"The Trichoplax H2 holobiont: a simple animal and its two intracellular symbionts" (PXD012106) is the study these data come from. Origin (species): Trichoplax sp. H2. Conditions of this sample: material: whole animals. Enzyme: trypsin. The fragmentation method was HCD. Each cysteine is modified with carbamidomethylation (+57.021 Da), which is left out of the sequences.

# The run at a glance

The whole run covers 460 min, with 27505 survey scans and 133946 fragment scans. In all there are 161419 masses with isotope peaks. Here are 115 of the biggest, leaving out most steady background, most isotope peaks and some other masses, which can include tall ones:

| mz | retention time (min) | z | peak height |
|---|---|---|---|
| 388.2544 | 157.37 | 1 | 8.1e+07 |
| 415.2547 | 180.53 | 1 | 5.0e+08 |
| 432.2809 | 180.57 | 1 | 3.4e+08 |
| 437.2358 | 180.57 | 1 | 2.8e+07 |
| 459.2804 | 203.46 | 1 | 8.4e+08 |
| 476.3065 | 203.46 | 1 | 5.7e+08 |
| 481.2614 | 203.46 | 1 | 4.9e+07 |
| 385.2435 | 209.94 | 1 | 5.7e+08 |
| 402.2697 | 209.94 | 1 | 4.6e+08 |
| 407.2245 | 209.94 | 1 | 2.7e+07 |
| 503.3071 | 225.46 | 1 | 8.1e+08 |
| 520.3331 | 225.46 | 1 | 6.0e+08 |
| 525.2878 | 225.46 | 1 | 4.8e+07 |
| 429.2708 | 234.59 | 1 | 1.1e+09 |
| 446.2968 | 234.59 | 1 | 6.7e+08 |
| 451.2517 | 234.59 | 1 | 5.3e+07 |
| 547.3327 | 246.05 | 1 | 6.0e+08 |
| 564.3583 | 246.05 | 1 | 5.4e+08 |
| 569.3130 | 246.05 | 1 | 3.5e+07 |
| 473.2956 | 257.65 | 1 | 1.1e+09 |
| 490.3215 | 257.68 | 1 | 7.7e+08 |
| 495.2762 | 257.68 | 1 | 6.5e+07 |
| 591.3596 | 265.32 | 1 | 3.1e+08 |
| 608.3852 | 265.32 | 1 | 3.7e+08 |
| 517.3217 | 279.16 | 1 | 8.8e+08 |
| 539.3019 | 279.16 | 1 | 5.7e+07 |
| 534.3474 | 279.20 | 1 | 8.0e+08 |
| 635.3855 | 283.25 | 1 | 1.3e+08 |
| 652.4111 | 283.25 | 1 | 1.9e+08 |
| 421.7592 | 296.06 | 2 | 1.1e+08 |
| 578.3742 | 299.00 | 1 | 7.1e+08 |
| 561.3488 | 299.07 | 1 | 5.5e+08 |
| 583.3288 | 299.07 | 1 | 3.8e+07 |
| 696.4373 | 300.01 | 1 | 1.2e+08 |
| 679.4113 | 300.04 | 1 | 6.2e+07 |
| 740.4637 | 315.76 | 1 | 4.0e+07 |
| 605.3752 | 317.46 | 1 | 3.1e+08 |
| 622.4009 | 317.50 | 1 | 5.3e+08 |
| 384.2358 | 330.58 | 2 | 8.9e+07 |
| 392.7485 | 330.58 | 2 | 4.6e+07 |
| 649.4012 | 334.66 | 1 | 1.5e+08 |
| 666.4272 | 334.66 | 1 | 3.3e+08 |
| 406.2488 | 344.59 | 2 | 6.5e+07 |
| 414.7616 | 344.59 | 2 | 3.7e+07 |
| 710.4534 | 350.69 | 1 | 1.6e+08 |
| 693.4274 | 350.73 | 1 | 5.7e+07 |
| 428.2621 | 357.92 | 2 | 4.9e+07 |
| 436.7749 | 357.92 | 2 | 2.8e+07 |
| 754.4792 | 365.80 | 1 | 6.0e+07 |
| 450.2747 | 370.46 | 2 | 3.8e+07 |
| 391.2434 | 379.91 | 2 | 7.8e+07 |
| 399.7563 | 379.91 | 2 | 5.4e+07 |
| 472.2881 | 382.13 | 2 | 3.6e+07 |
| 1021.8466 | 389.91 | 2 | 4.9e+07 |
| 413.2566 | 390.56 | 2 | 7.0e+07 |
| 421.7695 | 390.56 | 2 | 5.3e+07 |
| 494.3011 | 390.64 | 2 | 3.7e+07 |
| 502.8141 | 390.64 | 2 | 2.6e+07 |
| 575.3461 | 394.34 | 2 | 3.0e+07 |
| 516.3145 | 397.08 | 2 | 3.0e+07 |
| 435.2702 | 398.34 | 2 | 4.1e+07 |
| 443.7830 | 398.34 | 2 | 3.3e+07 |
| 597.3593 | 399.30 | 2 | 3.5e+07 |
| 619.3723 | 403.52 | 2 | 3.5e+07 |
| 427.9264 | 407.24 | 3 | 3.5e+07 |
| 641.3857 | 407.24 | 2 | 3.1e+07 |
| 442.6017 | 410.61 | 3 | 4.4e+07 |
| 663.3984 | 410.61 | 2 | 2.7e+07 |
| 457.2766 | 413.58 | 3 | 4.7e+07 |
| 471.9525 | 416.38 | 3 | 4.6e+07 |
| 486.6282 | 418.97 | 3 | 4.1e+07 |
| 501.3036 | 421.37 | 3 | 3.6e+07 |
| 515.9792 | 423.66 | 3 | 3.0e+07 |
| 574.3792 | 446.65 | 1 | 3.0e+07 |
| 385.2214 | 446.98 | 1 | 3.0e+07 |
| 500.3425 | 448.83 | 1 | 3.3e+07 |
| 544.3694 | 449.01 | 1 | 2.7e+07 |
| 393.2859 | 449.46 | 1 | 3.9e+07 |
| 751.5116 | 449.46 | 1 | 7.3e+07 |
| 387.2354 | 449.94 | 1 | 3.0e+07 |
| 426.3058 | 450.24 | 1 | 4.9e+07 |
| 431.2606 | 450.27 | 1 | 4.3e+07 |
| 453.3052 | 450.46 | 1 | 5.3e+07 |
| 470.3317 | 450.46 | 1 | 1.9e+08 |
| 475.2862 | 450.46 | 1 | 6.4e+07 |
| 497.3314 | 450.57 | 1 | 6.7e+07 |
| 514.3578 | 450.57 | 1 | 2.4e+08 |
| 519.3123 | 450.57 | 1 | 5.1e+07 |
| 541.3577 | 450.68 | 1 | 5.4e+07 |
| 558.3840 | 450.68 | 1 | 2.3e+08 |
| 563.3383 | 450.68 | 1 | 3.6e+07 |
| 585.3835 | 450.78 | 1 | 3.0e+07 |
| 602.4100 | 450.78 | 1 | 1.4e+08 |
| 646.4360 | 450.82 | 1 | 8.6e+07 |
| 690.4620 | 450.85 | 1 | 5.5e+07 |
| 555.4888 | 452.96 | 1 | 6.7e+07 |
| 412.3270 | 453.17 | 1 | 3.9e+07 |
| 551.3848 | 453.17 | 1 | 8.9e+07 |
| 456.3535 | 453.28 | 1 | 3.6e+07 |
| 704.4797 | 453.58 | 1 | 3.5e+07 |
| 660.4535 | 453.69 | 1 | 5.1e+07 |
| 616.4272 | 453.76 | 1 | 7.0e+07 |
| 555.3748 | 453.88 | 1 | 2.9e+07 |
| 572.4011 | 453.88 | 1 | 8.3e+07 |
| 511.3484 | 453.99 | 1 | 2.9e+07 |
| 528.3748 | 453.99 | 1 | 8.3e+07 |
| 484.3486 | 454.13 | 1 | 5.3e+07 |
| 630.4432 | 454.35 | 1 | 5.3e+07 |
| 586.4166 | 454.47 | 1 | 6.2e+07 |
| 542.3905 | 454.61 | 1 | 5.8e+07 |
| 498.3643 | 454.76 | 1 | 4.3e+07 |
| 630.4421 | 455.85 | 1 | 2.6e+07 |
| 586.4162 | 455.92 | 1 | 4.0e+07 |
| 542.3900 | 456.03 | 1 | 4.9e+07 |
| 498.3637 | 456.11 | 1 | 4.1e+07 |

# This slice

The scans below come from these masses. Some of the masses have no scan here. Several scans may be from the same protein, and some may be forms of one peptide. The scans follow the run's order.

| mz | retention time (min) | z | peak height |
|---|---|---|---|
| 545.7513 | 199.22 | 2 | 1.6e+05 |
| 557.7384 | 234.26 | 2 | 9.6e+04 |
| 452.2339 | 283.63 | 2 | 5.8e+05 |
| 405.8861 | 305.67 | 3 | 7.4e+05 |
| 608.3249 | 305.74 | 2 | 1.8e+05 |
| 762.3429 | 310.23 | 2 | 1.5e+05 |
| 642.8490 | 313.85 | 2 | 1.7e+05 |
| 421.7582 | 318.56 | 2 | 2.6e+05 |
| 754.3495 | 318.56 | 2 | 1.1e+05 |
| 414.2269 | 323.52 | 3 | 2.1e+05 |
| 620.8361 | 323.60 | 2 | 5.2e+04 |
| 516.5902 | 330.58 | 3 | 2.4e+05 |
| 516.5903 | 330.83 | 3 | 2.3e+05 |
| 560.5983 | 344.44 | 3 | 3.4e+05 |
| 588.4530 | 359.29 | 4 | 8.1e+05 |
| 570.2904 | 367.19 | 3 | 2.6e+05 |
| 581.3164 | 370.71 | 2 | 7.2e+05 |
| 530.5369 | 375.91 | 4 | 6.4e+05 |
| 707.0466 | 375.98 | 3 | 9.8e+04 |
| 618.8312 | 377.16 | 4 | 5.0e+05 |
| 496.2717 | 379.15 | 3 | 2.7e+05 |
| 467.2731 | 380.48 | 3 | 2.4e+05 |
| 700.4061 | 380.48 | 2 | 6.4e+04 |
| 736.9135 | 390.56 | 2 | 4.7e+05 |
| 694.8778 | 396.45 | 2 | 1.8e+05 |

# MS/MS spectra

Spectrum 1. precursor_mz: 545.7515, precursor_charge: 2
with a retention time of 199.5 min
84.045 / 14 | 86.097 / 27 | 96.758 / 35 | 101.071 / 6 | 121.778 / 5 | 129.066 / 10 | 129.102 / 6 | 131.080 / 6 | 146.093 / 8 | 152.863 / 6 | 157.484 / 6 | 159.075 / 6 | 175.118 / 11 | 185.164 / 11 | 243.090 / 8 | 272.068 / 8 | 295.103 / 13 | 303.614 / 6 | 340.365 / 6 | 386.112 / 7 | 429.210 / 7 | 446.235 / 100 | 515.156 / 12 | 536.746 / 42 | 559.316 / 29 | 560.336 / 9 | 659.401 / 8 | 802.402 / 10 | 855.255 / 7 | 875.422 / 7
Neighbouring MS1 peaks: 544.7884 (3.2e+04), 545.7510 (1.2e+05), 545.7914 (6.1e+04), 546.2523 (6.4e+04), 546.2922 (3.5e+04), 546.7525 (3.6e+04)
Labelled peaks: 175.118: y1 +R; 446.235: y4 +PSS; 559.316: y5 +L; 802.402: y7 +NE; 429.210: y4-NH3; 272.068: b2-NH3; 386.112: b3-NH3; 515.156: b4-NH3; 101.071: a1; 536.746: parent-H2O++; 84.045: immonium E-H2O; 86.097: immonium L/I
Proposed sequence: QCNELPSSR, 99%
From: Cytosol aminopeptidase domain-containing protein (TRIADDRAFT_28416, B3S3I1, Trichoplax adhaerens)

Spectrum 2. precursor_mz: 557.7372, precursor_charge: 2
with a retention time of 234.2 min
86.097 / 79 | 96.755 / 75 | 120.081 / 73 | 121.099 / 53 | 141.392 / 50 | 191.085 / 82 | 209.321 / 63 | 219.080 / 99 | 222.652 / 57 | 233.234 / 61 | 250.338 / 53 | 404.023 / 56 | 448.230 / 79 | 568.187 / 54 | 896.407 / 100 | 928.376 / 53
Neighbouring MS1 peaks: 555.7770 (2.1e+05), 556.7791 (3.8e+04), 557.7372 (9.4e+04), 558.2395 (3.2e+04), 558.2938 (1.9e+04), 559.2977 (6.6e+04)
Labelled peaks: 448.230: y3 +LCR; 896.407: y7; 219.080: b2 +M(+15.99)A; 191.085: a2; 86.097: immonium L/I
Proposed sequence: M(+15.99)AM(+15.99)SDVLCR, 90%
From: Cytosol aminopeptidase domain-containing protein (TRIADDRAFT_28416, B3S3I1, Trichoplax adhaerens)

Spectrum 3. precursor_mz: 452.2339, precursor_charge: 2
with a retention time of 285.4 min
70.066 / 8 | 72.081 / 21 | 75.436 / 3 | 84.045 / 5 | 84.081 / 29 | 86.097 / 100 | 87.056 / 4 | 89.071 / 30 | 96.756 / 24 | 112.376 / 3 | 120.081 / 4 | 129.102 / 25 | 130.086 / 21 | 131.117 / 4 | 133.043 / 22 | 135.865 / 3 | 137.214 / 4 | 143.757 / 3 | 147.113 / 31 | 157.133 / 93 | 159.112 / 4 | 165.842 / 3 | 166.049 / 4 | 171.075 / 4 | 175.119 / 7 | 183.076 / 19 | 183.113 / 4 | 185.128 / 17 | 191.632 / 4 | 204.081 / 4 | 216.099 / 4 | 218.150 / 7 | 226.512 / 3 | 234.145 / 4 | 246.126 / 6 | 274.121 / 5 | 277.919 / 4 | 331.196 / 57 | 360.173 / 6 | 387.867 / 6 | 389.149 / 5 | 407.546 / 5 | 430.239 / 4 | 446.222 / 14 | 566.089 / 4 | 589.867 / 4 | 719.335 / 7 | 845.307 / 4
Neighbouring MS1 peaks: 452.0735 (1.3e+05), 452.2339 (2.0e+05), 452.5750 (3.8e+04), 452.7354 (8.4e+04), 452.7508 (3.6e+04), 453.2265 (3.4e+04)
Labelled peaks: 147.113: y1 +K; 234.145: y2 +S; 331.196: y3 +P; 446.222: y4 +D; 719.335: y6 +CL; 360.173: y6++; 185.128: b2 +AL; 129.102: y1-H2O; 130.086: y1-NH3; 157.133: a2; 246.126: internal LC-CO; 274.121: internal LC; 389.149: internal CLD; 70.066: immonium P; 84.081: immonium K-NH3; 86.097: immonium L/I; 133.043: immonium C(cam)
Proposed sequence: ALCLDPSK, 98%
From: Alkaline phosphatase (TRIADDRAFT_22012, B3RR73, Trichoplax adhaerens)

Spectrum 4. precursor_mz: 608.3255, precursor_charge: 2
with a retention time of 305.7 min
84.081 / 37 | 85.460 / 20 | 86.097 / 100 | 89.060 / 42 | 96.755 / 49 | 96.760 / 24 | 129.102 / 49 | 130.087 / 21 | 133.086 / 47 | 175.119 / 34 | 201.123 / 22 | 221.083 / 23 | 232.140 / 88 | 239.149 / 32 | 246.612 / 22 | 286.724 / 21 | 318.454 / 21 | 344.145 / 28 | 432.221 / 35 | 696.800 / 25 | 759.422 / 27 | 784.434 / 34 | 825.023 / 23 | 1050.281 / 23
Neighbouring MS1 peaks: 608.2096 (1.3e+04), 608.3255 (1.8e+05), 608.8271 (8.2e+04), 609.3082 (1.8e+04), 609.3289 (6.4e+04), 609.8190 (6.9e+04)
Labelled peaks: 175.119: y1 +R; 232.140: y2 +G; 432.221: y4 +AE; 784.434: b7; 239.149: b2-NH3
Proposed sequence: VRVVNTDAEGR, 90%
From: Cytosol aminopeptidase domain-containing protein (TRIADDRAFT_28416, B3S3I1, Trichoplax adhaerens)

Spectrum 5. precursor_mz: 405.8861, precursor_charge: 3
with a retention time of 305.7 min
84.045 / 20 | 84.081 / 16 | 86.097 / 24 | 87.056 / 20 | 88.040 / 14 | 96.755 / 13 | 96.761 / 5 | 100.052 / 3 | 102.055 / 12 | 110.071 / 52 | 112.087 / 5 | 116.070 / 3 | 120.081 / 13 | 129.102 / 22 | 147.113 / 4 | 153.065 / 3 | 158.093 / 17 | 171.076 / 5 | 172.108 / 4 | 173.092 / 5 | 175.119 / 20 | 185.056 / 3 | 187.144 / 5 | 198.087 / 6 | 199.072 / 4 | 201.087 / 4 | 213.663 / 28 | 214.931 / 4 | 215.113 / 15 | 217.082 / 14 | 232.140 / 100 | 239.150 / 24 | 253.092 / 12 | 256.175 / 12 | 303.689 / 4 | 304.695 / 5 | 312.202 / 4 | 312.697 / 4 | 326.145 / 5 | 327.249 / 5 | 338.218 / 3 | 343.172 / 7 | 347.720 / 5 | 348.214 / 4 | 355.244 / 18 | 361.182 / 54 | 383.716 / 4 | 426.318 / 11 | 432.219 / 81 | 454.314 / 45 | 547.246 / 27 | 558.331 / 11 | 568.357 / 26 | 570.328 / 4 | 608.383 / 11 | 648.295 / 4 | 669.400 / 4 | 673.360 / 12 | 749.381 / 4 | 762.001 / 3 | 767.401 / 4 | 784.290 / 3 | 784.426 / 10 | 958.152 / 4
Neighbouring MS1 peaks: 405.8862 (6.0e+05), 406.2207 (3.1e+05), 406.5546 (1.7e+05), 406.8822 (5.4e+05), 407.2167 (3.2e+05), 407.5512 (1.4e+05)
The same neutral mass as scan 4, at another charge and at about the same time. The peaks in common include scan 4's b7, y1, y2 and y4.
Labelled peaks: 175.119: y1 +R; 232.140: y2 +G; 361.182: y3 +E; 432.219: y4 +A; 547.246: y5 +D; 648.295: y6 +T; 256.175: b2 +VR; 355.244: b3 +V; 454.314: b4 +V; 568.357: b5 +N; 669.400: b6 +T; 784.426: b7 +D; 158.093: y1-NH3; 215.113: y2-NH3; 343.172: y3-H2O; 239.150: b2-NH3; 120.081: b2-NH3++; 338.218: b3-NH3; 767.401: b7-NH3; 383.716: b7-H2O++; 327.249: a3; 426.318: a4; 173.092: internal AE-CO; 199.072: internal TD-H2O; 201.087: internal AE; 217.082: internal TD; 84.045: immonium E-H2O; 87.056: immonium N; 88.040: immonium D; 102.055: immonium E; 112.087: immonium R-NH3
Proposed sequence: VRVVNTDAEGR, 99%
From: Cytosol aminopeptidase domain-containing protein (TRIADDRAFT_28416, B3S3I1, Trichoplax adhaerens)

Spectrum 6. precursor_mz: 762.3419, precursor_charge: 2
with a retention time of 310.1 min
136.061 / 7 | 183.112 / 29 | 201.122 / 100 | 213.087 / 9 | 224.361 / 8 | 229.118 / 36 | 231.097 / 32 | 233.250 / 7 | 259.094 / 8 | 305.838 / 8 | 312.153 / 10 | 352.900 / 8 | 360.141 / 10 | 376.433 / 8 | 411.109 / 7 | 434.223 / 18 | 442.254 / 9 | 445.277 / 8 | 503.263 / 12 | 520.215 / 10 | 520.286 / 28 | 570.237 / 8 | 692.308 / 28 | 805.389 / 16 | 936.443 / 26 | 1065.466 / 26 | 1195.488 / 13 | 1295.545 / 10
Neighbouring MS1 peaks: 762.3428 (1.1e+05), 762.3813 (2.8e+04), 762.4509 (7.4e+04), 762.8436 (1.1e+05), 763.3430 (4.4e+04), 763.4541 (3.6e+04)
Labelled peaks: 434.223: y4; 692.308: y6 +EE; 805.389: y7 +L; 936.443: y8 +M; 1065.466: y9 +E; 1295.545: y11 +TE; 229.118: b2 +EV; 312.153: b3-H2O; 570.237: b5-H2O; 201.122: a2; 213.087: internal TE-H2O; 231.097: internal TE; 259.094: internal EE; 360.141: internal TEE
Proposed sequence: EVTEEMLEEASEK, 99%
From: STI1 domain-containing protein (TRIADDRAFT_37729, B3RY90, Trichoplax adhaerens)

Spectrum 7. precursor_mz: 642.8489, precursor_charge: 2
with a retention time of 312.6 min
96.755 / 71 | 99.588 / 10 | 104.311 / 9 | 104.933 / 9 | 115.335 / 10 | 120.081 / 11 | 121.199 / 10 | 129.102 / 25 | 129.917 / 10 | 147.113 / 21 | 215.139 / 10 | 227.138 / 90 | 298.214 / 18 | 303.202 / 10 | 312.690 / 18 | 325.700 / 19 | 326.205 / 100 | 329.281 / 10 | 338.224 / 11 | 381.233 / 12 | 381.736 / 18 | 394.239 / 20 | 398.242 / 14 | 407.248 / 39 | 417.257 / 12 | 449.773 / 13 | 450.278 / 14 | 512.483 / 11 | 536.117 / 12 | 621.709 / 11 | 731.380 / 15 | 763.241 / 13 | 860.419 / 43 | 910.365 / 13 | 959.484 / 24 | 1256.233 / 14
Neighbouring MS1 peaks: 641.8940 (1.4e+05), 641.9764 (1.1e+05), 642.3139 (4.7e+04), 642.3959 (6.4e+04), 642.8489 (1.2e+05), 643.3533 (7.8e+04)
Labelled peaks: 147.113: y1 +K; 417.257: y3 +RN; 731.380: y6 +QAD; 860.419: y7 +E; 959.484: y8 +V; 227.138: b2 +(+42.01)-AL; 326.205: b3 +V; 129.102: y1-H2O; 298.214: a3
Proposed sequence: (+42.01)-ALVVEQADRNK, 99%
From: Dynein light intermediate chain (TRIADDRAFT_52490, B3RIQ6, Trichoplax adhaerens)

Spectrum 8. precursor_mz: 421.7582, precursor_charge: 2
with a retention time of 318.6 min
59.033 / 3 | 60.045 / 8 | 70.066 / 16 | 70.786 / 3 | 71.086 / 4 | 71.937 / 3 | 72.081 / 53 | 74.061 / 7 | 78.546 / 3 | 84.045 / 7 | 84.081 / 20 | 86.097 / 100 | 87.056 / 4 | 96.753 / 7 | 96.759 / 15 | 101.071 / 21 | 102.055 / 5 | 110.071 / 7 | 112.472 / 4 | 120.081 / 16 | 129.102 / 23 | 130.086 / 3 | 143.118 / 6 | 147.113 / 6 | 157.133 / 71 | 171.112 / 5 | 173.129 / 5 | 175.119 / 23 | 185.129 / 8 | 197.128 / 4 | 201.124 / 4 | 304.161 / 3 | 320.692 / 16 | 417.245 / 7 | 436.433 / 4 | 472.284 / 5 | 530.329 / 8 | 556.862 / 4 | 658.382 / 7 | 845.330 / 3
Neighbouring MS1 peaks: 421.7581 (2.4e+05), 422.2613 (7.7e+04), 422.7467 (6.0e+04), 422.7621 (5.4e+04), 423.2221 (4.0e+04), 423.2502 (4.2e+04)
Labelled peaks: 175.119: y1 +R; 304.161: y2 +E; 417.245: y3 +L; 530.329: y4 +I; 658.382: y5 +Q; 185.129: b2 +AI; 320.692: y5-H2O++; 157.133: a2; 84.045: immonium E-H2O; 86.097: immonium L/I; 101.071: immonium Q; 102.055: immonium E
Proposed sequence: AIQILER, 99%
From: Alkaline phosphatase (TRIADDRAFT_22012, B3RR73, Trichoplax adhaerens)

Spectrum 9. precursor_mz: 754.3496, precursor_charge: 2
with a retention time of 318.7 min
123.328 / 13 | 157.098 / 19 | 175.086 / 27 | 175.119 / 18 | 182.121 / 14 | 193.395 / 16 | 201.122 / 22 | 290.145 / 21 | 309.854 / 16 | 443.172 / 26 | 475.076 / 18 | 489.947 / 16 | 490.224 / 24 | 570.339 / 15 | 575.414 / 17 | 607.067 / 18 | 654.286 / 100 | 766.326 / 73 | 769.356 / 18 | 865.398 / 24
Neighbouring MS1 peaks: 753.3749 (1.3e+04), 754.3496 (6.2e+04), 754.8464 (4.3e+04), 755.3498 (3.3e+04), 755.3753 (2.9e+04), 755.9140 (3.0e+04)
Labelled peaks: 175.119: y1 +R; 290.145: y2 +D; 490.224: y4 +AE; 766.326: y6 +FE; 865.398: y7 +V; 654.286: y11++; 201.122: b2 +LS; 443.172: internal PSEE
Proposed sequence: LSPSEEVFEAEDR, 99%
From: Ornithine aminotransferase (TRIADDRAFT_28327, B3S2T0, Trichoplax adhaerens)

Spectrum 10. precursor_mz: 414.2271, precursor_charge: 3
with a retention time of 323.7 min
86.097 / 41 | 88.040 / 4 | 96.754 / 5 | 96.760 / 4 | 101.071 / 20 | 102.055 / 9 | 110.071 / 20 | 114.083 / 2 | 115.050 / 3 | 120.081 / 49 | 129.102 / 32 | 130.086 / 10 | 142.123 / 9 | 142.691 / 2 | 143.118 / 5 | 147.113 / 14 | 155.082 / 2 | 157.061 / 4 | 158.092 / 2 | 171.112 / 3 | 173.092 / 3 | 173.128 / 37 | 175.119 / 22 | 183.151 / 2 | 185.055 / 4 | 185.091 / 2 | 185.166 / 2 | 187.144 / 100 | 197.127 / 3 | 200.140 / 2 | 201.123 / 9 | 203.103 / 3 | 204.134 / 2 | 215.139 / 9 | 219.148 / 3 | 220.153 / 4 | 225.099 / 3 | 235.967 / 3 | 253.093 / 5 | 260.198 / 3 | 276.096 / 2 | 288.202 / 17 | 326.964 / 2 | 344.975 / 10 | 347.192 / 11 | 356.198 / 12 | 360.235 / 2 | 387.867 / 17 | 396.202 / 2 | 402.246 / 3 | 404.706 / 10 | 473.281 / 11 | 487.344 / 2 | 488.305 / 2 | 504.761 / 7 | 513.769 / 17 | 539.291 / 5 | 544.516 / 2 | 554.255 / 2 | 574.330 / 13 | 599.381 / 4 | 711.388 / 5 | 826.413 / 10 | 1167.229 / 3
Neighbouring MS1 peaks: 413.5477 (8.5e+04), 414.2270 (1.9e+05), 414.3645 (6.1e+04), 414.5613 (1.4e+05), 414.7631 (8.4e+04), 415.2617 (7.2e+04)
Labelled peaks: 175.119: y1 +R; 402.246: y3 +VQ; 473.281: y4 +A; 574.330: y5 +T; 711.388: y6 +H; 356.198: y6++; 826.413: y7 +D; 513.769: y9++ +SI; 215.139: b2 +TI; 158.092: y1-NH3; 347.192: y6-H2O++; 404.706: y7-H2O++; 504.761: y9-H2O++; 197.127: b2-H2O; 187.144: a2; 143.118: internal AV-CO; 155.082: internal TA-H2O; 171.112: internal AV; 173.092: internal TA; 173.128: internal IS-CO; 201.123: internal IS; 225.099: internal DH-CO; 253.093: internal DH; 86.097: immonium L/I; 88.040: immonium D; 101.071: immonium Q; 110.071: immonium H
Proposed sequence: TISIDHTAVQR, 99%
From: AP-1 complex subunit gamma (TRIADDRAFT_50819, B3S7H4, Trichoplax adhaerens)

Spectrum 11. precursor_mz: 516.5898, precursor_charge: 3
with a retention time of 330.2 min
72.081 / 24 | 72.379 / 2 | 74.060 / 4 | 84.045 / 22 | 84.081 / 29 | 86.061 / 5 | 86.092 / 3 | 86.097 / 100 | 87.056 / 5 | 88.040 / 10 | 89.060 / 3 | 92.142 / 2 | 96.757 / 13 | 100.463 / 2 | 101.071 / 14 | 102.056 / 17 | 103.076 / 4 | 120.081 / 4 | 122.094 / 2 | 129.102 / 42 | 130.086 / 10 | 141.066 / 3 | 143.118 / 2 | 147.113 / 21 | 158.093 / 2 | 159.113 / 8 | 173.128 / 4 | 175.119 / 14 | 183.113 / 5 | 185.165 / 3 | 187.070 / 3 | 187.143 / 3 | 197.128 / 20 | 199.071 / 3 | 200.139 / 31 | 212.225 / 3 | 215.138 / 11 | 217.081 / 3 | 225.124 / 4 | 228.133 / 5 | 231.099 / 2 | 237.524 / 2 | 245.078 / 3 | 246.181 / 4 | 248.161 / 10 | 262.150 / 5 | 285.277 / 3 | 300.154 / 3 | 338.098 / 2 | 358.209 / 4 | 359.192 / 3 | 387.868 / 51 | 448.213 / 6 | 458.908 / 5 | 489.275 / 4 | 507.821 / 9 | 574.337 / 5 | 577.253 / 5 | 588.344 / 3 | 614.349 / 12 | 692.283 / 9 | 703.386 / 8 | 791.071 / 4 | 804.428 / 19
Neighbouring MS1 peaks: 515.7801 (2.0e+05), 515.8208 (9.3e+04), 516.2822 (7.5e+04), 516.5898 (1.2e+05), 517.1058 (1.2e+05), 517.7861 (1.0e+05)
Labelled peaks: 175.119: y1 +R; 262.150: y2 +S; 448.213: y4 +GE; 577.253: y5 +E; 692.283: y6 +D; 614.349: b6; 158.093: y1-NH3; 159.113: a2; 300.154: internal ADL; 72.081: immonium V; 84.045: immonium E-H2O; 84.081: immonium K-NH3; 86.097: immonium L/I; 88.040: immonium D; 102.056: immonium E
Proposed sequence: SVKADLIEDEGESR, 90%
From: Acetyl-CoA carboxylase (TRIADDRAFT_22916, B3RSH2, Trichoplax adhaerens)

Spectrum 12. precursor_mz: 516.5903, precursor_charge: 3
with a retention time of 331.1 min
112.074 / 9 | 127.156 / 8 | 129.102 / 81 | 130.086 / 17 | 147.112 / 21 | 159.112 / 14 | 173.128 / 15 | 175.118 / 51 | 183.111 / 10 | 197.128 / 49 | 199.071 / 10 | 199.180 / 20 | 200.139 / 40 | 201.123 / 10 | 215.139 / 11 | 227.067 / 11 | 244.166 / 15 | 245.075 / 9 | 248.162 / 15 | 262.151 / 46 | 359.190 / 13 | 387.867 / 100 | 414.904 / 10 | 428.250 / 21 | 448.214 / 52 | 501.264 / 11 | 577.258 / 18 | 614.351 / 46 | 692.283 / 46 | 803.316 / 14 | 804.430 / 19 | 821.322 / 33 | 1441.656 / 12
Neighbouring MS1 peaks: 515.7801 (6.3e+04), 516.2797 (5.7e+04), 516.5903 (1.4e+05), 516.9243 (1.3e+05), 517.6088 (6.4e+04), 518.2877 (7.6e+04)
The same precursor as scan 11. Recurring here: scan 11's b6, y1, y2, y4, y5 and y6.
Labelled peaks: 175.118: y1 +R; 262.151: y2 +S; 448.214: y4 +GE; 577.258: y5 +E; 692.283: y6 +D; 821.322: y7 +E; 501.264: b5; 614.351: b6 +L; 803.316: y7-H2O; 159.112: a2; 428.250: internal KADL
Proposed sequence: SVKADLIEDEGESR, 99%
From: Acetyl-CoA carboxylase (TRIADDRAFT_22916, B3RSH2, Trichoplax adhaerens)

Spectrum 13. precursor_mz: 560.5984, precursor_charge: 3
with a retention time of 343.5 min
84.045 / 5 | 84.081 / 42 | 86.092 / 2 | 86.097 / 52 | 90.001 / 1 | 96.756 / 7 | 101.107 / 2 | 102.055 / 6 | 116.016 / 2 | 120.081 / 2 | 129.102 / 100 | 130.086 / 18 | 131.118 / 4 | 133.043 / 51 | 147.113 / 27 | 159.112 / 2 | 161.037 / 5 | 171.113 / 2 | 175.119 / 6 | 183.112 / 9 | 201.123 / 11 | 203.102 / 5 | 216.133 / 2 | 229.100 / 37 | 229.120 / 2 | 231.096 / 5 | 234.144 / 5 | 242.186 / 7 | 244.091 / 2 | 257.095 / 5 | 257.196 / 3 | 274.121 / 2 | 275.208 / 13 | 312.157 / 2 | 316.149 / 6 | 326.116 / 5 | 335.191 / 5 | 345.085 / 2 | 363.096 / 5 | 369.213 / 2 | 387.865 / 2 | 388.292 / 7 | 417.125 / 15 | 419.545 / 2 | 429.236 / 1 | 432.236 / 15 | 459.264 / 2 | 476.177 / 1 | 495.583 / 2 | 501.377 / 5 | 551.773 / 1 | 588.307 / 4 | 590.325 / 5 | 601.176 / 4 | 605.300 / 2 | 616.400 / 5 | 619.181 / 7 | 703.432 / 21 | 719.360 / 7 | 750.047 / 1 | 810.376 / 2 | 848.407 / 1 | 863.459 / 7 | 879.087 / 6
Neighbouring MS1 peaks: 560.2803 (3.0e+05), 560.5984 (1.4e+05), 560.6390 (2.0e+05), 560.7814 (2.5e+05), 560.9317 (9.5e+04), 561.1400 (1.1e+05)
Compared with scan 6, the neutral mass is about 156.10 Da heavier. Shared peaks include that scan's b2. Moved by the same mass: that scan's y4 to 590.325 (y5 here), y6 to 848.407 (y7 here).
Labelled peaks: 175.119: y1 +R; 590.325: y5; 719.360: y6 +E; 848.407: y7 +E; 229.120: b2 +EV; 312.157: b3-H2O; 102.055: a1; 201.123: a2; 84.045: immonium E-H2O; 84.081: immonium K-NH3; 86.097: immonium L/I; 101.107: immonium K
Proposed sequence: EVTEEMLEEASEKR, 90%
From: STI1 domain-containing protein (TRIADDRAFT_37729, B3RY90, Trichoplax adhaerens)

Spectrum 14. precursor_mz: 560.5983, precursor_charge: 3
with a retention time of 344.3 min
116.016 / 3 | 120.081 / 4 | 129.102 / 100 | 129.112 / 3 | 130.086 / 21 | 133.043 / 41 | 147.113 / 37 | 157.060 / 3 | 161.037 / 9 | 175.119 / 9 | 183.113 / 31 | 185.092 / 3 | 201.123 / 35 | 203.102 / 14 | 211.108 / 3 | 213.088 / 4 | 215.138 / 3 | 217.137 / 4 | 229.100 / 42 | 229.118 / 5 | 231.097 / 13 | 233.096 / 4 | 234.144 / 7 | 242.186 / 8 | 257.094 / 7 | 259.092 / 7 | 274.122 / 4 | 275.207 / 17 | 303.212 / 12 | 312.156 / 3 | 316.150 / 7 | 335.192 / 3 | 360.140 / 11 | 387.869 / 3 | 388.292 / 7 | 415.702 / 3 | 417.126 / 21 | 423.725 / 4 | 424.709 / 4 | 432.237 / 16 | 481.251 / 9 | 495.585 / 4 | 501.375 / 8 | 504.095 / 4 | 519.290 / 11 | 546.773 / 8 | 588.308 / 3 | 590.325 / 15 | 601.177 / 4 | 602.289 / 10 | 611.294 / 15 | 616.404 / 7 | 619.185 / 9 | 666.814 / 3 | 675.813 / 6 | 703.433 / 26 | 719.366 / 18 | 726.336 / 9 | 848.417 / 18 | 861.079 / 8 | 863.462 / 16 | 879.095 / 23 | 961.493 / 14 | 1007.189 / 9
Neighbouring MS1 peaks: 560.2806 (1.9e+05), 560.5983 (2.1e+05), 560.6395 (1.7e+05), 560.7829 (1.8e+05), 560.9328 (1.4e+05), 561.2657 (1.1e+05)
The same precursor as scan 13. Shared peaks include scan 13's b2, y1, y5, y6 and y7.
Labelled peaks: 175.119: y1 +R; 303.212: y2 +K; 519.290: y4 +SE; 590.325: y5 +A; 719.366: y6 +E; 848.417: y7 +E; 424.709: y7++; 961.493: y8 +L; 481.251: y8++; 546.773: y9++ +M; 611.294: y10++ +E; 675.813: y11++ +E; 726.336: y12++ +T; 229.118: b2 +EV; 415.702: y7-H2O++; 602.289: y10-H2O++; 666.814: y11-H2O++; 211.108: b2-H2O; 312.156: b3-H2O; 201.123: a2; 360.140: internal TEE; 129.112: immonium R
Proposed sequence: EVTEEMLEEASEKR, 99%
From: STI1 domain-containing protein (TRIADDRAFT_37729, B3RY90, Trichoplax adhaerens)

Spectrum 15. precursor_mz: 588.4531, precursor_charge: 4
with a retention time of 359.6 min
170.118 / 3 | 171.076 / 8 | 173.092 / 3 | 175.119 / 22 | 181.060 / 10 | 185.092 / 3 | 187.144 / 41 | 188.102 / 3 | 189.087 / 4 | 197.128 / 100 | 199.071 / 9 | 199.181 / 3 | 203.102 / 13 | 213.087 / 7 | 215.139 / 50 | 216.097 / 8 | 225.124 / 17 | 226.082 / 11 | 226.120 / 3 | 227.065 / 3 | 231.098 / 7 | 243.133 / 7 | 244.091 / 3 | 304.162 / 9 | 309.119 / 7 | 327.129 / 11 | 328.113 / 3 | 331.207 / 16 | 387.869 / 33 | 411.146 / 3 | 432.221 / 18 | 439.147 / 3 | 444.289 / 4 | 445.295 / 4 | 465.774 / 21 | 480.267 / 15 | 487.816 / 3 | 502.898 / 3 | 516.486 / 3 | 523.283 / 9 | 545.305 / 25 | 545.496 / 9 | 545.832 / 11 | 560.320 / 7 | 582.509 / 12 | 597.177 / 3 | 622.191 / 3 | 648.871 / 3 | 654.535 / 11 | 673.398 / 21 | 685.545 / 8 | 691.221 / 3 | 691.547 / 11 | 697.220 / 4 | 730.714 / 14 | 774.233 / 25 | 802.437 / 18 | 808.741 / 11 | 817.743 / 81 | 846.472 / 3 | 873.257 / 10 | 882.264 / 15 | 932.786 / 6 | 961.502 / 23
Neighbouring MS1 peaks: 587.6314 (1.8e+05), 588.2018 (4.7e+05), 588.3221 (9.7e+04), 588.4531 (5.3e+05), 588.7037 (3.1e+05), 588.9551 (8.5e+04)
Labelled peaks: none
Proposed sequence: none found

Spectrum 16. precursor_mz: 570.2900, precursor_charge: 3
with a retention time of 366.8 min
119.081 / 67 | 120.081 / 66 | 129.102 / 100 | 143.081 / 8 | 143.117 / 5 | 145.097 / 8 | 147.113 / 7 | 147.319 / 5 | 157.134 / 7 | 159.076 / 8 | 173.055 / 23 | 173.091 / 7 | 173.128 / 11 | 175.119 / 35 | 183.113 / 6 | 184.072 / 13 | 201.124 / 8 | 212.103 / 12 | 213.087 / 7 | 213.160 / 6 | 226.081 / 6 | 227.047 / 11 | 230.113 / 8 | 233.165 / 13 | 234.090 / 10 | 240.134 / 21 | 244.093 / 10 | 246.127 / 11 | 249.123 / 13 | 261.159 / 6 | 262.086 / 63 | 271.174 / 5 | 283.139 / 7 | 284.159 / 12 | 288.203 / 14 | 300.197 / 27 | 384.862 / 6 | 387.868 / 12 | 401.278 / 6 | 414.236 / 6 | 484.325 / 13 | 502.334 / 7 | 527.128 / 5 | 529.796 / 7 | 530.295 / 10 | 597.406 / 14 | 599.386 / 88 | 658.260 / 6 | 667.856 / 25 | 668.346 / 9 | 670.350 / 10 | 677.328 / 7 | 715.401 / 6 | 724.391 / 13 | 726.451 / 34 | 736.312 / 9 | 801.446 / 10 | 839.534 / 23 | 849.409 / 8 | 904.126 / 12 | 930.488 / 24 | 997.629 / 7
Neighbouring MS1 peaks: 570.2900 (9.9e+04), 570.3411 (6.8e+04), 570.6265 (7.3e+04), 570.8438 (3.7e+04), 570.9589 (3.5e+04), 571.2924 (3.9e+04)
Labelled peaks: 175.119: y1 +R; 288.203: y2 +L; 502.334: y4 +TI; 599.386: y5 +P; 300.197: y5++; 801.446: y7 +SD; 930.488: y8 +E; 529.796: y9++ +K; 667.856: y11++ +FE; 724.391: y12++ +I; 262.086: b2 +TC; 271.174: y2-NH3; 484.325: y4-H2O; 234.090: a2; 213.087: internal DP; 233.165: internal IF-CO; 261.159: internal IF; 120.081: immonium F
Proposed sequence: TCIFEKESDPTILR, 99%
From: Acetyl-CoA carboxylase (TRIADDRAFT_22916, B3RSH2, Trichoplax adhaerens)

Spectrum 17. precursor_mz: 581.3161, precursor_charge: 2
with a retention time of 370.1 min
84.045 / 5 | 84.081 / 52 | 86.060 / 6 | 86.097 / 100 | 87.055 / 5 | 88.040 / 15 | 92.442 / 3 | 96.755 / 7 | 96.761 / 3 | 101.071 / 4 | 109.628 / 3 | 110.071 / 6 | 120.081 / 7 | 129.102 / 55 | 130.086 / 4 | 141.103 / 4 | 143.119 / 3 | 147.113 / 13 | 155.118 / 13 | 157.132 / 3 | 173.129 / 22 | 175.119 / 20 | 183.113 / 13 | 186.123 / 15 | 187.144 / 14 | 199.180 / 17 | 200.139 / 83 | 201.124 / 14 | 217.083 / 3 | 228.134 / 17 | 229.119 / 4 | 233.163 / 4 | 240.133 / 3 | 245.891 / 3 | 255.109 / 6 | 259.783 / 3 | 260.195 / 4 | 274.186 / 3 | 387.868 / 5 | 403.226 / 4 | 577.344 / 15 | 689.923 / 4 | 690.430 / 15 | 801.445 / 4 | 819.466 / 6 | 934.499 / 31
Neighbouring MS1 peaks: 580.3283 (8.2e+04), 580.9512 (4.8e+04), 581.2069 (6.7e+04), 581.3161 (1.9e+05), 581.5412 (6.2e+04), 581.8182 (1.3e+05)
Labelled peaks: 175.119: y1 +R; 274.186: y2 +V; 577.344: y5 +GVF; 690.430: y6 +L; 819.466: y7 +E; 934.499: y8 +D; 228.134: b2 +NI; 87.055: a1; 200.139: a2; 201.124: internal ID-CO; 229.119: internal ID; 84.045: immonium E-H2O; 86.097: immonium L/I; 88.040: immonium D; 120.081: immonium F
Proposed sequence: NIDELGVFVR, 99%
From: Cytosol aminopeptidase domain-containing protein (TRIADDRAFT_28416, B3S3I1, Trichoplax adhaerens)

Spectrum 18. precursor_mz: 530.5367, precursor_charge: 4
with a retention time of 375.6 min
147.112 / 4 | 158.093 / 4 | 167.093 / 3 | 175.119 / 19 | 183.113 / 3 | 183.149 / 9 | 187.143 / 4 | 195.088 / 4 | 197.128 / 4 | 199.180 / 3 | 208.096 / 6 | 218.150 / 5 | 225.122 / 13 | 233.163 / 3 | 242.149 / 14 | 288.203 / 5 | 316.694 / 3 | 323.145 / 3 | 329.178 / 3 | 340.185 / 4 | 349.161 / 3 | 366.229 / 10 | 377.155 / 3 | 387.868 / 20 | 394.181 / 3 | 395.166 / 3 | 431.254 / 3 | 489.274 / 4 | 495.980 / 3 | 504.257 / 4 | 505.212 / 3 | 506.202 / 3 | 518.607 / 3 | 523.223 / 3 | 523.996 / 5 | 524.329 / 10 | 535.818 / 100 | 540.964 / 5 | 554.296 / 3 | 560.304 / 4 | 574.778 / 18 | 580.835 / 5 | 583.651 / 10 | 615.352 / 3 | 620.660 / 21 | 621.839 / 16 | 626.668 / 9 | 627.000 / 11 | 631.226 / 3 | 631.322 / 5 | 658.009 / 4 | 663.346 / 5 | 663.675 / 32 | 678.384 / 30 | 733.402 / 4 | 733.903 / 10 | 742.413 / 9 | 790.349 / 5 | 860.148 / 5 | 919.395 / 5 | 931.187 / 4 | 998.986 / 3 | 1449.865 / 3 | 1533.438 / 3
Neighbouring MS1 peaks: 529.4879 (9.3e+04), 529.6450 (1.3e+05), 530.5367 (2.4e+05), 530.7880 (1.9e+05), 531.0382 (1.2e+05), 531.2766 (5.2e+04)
Labelled peaks: 175.119: y1 +R; 316.694: y5++; 366.229: y6++ +V; 535.818: y9++ +PLE; 621.839: y11++ +GD; 678.384: y12++ +I; 742.413: y13++ +Q; 540.964: y14+++ +H; 583.651: y16+++ +AG; 626.668: y17+++ +E; 242.149: b2 +LQ; 158.093: y1-NH3; 615.352: y5-NH3; 733.402: y13-H2O++; 733.903: y13-NH3++; 225.122: b2-NH3; 167.093: internal GH-CO; 195.088: internal GH; 323.145: internal GHQ; 340.185: internal PLE; 394.181: internal AGHQ; 395.166: internal EAGH; 627.000: y17+++ iso1
Proposed sequence: LQEAGHQIGDPLEVSTLRR, 99%
From: Cytosol aminopeptidase domain-containing protein (TRIADDRAFT_28416, B3S3I1, Trichoplax adhaerens)

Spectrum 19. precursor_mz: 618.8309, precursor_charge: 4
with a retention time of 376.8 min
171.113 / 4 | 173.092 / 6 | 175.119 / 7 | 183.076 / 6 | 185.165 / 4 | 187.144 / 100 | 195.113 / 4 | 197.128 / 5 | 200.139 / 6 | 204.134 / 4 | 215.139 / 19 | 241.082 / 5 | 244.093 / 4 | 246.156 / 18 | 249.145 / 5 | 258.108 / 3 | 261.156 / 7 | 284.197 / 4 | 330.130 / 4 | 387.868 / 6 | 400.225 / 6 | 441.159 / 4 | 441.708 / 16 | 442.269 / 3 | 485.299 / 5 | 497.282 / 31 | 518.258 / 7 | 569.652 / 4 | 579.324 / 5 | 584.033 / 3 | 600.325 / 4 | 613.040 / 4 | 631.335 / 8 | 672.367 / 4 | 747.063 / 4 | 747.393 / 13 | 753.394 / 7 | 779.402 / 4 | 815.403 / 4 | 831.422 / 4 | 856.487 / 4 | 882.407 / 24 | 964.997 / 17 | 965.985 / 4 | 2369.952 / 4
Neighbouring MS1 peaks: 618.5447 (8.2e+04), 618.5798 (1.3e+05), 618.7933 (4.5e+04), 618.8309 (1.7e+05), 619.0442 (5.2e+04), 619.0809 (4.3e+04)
Labelled peaks: 204.134: y2 +GK; 261.156: y3 +G; 518.258: y6 +DAA; 631.335: y7 +I; 831.422: y17++; 964.997: y20++ +PGL; 215.139: b2 +TL; 779.402: y16-NH3++; 197.128: b2-H2O; 187.144: a2; 171.113: internal GL; 173.092: internal TA; 200.139: internal AK; 258.108: internal QE; 442.269: internal LEAK
Proposed sequence: TLEAKPGLSGSLKETAQEIDAAGGK selected as M+1, 90%
From: Dehydrogenase/reductase SDR family member 1 (TRIADDRAFT_23710, B3RV93, Trichoplax adhaerens)

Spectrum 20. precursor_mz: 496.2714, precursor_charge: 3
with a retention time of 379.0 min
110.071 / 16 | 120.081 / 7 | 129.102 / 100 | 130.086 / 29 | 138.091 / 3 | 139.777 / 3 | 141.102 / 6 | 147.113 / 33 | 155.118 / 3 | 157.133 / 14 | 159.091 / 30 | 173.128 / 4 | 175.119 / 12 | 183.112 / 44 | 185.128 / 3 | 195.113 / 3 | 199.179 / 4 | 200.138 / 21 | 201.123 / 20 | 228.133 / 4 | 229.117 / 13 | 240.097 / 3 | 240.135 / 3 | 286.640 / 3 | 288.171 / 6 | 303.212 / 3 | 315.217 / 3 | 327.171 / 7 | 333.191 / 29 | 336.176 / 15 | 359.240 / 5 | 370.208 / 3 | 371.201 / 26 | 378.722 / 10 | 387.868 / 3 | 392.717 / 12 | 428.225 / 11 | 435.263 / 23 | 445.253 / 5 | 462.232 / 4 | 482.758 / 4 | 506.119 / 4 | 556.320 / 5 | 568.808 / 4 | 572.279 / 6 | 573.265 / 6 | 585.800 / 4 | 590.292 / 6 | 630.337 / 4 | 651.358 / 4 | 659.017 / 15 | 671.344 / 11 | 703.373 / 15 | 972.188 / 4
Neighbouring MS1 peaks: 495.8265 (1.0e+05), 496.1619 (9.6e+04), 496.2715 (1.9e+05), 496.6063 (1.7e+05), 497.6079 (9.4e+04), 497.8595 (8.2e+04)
Labelled peaks: 147.113: y1 +K; 333.191: y2 +W; 462.232: y3 +E; 590.292: y4 +Q; 703.373: y5 +I; 371.201: b3 +RVD; 428.225: b4 +G; 556.320: b5 +K; 671.344: b6 +D; 336.176: b6++; 392.717: b7++ +L; 129.102: y1-H2O; 130.086: y1-NH3; 572.279: y4-H2O; 573.265: y4-NH3; 286.640: y4-H2O++; 120.081: b2-NH3++; 327.171: b6-H2O++; 568.808: b10-H2O++; 201.123: internal DL-CO; 229.117: internal DL; 159.091: immonium W
Proposed sequence: RVDGKDLIQEWK, 99%
From: Alkaline phosphatase (TRIADDRAFT_22012, B3RR73, Trichoplax adhaerens)

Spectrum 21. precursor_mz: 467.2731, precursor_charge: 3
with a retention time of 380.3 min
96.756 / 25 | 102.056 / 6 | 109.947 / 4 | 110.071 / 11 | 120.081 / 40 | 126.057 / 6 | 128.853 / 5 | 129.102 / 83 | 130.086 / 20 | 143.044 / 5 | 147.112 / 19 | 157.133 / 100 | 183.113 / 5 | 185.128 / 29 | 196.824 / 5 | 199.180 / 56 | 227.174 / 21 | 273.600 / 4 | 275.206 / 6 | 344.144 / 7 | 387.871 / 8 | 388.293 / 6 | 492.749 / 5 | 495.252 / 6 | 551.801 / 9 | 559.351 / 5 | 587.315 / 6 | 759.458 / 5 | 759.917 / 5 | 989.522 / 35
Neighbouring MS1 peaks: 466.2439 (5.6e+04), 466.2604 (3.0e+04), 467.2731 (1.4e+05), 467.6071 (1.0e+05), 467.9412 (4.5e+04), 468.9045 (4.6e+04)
Labelled peaks: 147.112: y1 +K; 275.206: y2 +K; 388.293: y3 +L; 759.458: y6 +LEE; 551.801: y9++ +IDD; 587.315: y10++ +A; 227.174: b2 +IL; 129.102: y1-H2O; 130.086: y1-NH3; 199.180: a2; 344.144: internal IDD; 102.056: immonium E
Proposed sequence: ILAIDDLEELKK, 99%
From: Death domain-containing protein (TRIADDRAFT_58059, B3S2K6, Trichoplax adhaerens)

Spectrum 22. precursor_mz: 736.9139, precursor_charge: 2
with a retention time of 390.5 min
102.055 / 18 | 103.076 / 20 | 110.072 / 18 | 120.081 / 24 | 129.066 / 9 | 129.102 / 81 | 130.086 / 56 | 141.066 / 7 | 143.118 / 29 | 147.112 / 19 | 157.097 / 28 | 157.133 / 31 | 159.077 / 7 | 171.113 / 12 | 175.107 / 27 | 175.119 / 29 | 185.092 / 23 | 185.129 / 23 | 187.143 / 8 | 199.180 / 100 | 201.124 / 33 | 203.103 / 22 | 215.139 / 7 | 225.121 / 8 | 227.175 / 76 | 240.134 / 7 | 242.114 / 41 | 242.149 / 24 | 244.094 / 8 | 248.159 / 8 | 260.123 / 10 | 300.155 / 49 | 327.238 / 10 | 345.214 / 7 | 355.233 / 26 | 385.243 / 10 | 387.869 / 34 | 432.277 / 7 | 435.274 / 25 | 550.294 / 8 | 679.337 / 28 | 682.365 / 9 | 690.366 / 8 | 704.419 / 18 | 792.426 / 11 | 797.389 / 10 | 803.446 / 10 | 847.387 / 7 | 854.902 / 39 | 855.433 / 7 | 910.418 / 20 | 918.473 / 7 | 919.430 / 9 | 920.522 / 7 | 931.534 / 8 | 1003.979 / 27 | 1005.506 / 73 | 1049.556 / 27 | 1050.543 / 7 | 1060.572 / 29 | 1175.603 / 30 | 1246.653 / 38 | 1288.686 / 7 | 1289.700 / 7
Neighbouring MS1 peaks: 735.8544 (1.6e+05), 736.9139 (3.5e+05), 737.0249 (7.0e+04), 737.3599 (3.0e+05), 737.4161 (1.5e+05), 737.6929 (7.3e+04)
Labelled peaks: 147.112: y1 +K; 704.419: y6; 931.534: y8 +NI; 1060.572: y9 +E; 1288.686: y11 +DI; 185.129: b2 +LA; 300.155: b3 +D; 129.102: y1-H2O; 130.086: y1-NH3; 157.133: a2; 102.055: immonium E; 1289.700: y11 iso1
Proposed sequence: LADIENIITTELK, 99%
From: Uncharacterized protein (TRIADDRAFT_60012, B3S725, Trichoplax adhaerens)

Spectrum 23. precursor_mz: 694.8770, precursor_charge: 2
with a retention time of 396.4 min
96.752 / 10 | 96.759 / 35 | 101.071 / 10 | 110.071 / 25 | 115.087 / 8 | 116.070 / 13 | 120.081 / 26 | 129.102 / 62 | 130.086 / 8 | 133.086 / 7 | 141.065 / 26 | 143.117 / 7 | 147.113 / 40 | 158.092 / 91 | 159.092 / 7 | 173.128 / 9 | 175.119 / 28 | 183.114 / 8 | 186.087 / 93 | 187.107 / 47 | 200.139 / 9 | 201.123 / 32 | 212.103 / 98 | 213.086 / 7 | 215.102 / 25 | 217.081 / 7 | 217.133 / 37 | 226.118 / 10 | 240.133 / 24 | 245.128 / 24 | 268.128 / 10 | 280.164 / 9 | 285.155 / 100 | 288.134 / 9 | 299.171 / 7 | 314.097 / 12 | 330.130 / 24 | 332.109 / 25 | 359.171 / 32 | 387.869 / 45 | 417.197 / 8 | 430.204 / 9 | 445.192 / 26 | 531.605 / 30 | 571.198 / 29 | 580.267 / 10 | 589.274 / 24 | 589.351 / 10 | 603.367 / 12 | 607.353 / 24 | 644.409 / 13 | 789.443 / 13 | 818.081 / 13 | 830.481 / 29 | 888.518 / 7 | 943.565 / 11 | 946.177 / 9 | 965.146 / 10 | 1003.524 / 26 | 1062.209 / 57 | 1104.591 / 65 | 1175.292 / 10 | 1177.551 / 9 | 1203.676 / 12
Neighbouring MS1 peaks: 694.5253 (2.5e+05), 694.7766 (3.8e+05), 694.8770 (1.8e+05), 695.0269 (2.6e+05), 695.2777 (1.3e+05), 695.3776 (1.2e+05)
Labelled peaks: 147.113: y1 +K; 603.367: y5; 789.443: y6 +W; 888.518: y7 +V; 1104.591: y9 +TD; 186.087: b2 +NA; 285.155: b3 +V; 129.102: y1-H2O; 130.086: y1-NH3; 268.128: b3-NH3; 158.092: a2; 159.092: immonium W
Proposed sequence: NAVTDVWTELIK, 99%
From: Death domain-containing protein (TRIADDRAFT_58059, B3S2K6, Trichoplax adhaerens)

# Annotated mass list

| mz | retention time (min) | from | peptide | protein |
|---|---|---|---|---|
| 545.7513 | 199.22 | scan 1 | QCNELPSSR | Cytosol aminopeptidase domain-containing protein (B3S3I1) |
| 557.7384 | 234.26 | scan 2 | M(+15.99)AM(+15.99)SDVLCR | Cytosol aminopeptidase domain-containing protein (B3S3I1) |
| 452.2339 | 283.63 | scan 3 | ALCLDPSK | Alkaline phosphatase (B3RR73) |
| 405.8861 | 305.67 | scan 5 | VRVVNTDAEGR | Cytosol aminopeptidase domain-containing protein (B3S3I1) |
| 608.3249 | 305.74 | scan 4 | VRVVNTDAEGR | Cytosol aminopeptidase domain-containing protein (B3S3I1) |
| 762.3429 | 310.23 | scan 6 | EVTEEMLEEASEK | STI1 domain-containing protein (B3RY90) |
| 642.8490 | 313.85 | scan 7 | (+42.01)-ALVVEQADRNK | Dynein light intermediate chain (B3RIQ6) |
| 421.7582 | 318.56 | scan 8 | AIQILER | Alkaline phosphatase (B3RR73) |
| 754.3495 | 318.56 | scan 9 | LSPSEEVFEAEDR | Ornithine aminotransferase (B3S2T0) |
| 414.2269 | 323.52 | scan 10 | TISIDHTAVQR | AP-1 complex subunit gamma (B3S7H4) |
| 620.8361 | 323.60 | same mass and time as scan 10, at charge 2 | TISIDHTAVQR | AP-1 complex subunit gamma (B3S7H4) |
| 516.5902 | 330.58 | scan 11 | SVKADLIEDEGESR | Acetyl-CoA carboxylase (B3RSH2) |
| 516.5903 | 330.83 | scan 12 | SVKADLIEDEGESR | Acetyl-CoA carboxylase (B3RSH2) |
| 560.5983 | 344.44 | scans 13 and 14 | EVTEEMLEEASEKR | STI1 domain-containing protein (B3RY90) |
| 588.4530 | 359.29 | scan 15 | unlabelled | - |
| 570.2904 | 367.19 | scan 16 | TCIFEKESDPTILR | Acetyl-CoA carboxylase (B3RSH2) |
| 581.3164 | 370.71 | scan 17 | NIDELGVFVR | Cytosol aminopeptidase domain-containing protein (B3S3I1) |
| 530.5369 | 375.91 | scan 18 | LQEAGHQIGDPLEVSTLRR | Cytosol aminopeptidase domain-containing protein (B3S3I1) |
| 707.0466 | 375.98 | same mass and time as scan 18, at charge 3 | LQEAGHQIGDPLEVSTLRR | Cytosol aminopeptidase domain-containing protein (B3S3I1) |
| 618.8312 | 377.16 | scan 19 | TLEAKPGLSGSLKETAQEIDAAGGK selected as M+1 | Dehydrogenase/reductase SDR family member 1 (B3RV93) |
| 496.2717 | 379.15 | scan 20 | RVDGKDLIQEWK | Alkaline phosphatase (B3RR73) |
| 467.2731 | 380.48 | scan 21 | ILAIDDLEELKK | Death domain-containing protein (B3S2K6) |
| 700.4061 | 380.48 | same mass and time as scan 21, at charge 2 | ILAIDDLEELKK | Death domain-containing protein (B3S2K6) |
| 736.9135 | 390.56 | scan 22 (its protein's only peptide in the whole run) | LADIENIITTELK | Uncharacterized protein (B3S725) (rests on one peptide) |
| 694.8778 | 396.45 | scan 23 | NAVTDVWTELIK | Death domain-containing protein (B3S2K6) |

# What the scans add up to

- Scans 1, 2, 4, 5, 17 and 18: 5 peptides of Cytosol aminopeptidase domain-containing protein (TRIADDRAFT_28416, B3S3I1, Trichoplax adhaerens). These scans cover residues 78-87, 269-288, 337-355 and 372-380 of its 445 residues.
- Scans 3, 8 and 20: 3 peptides of Alkaline phosphatase (TRIADDRAFT_22012, B3RR73, Trichoplax adhaerens). These scans cover residues 207-218, 277-283 and 447-454 of its 486 residues.
- Scans 6, 13 and 14: 2 peptides of STI1 domain-containing protein (TRIADDRAFT_37729, B3RY90, Trichoplax adhaerens). These scans cover residues 110-123 of its 415 residues.
- Scans 11, 12 and 16: 2 peptides of Acetyl-CoA carboxylase (TRIADDRAFT_22916, B3RSH2, Trichoplax adhaerens). These scans cover residues 643-656 and 1653-1666 of its 2119 residues.
- Scans 21 and 23: 2 peptides of Death domain-containing protein (TRIADDRAFT_58059, B3S2K6, Trichoplax adhaerens). These scans cover residues 7-18 and 34-45 of its 209 residues.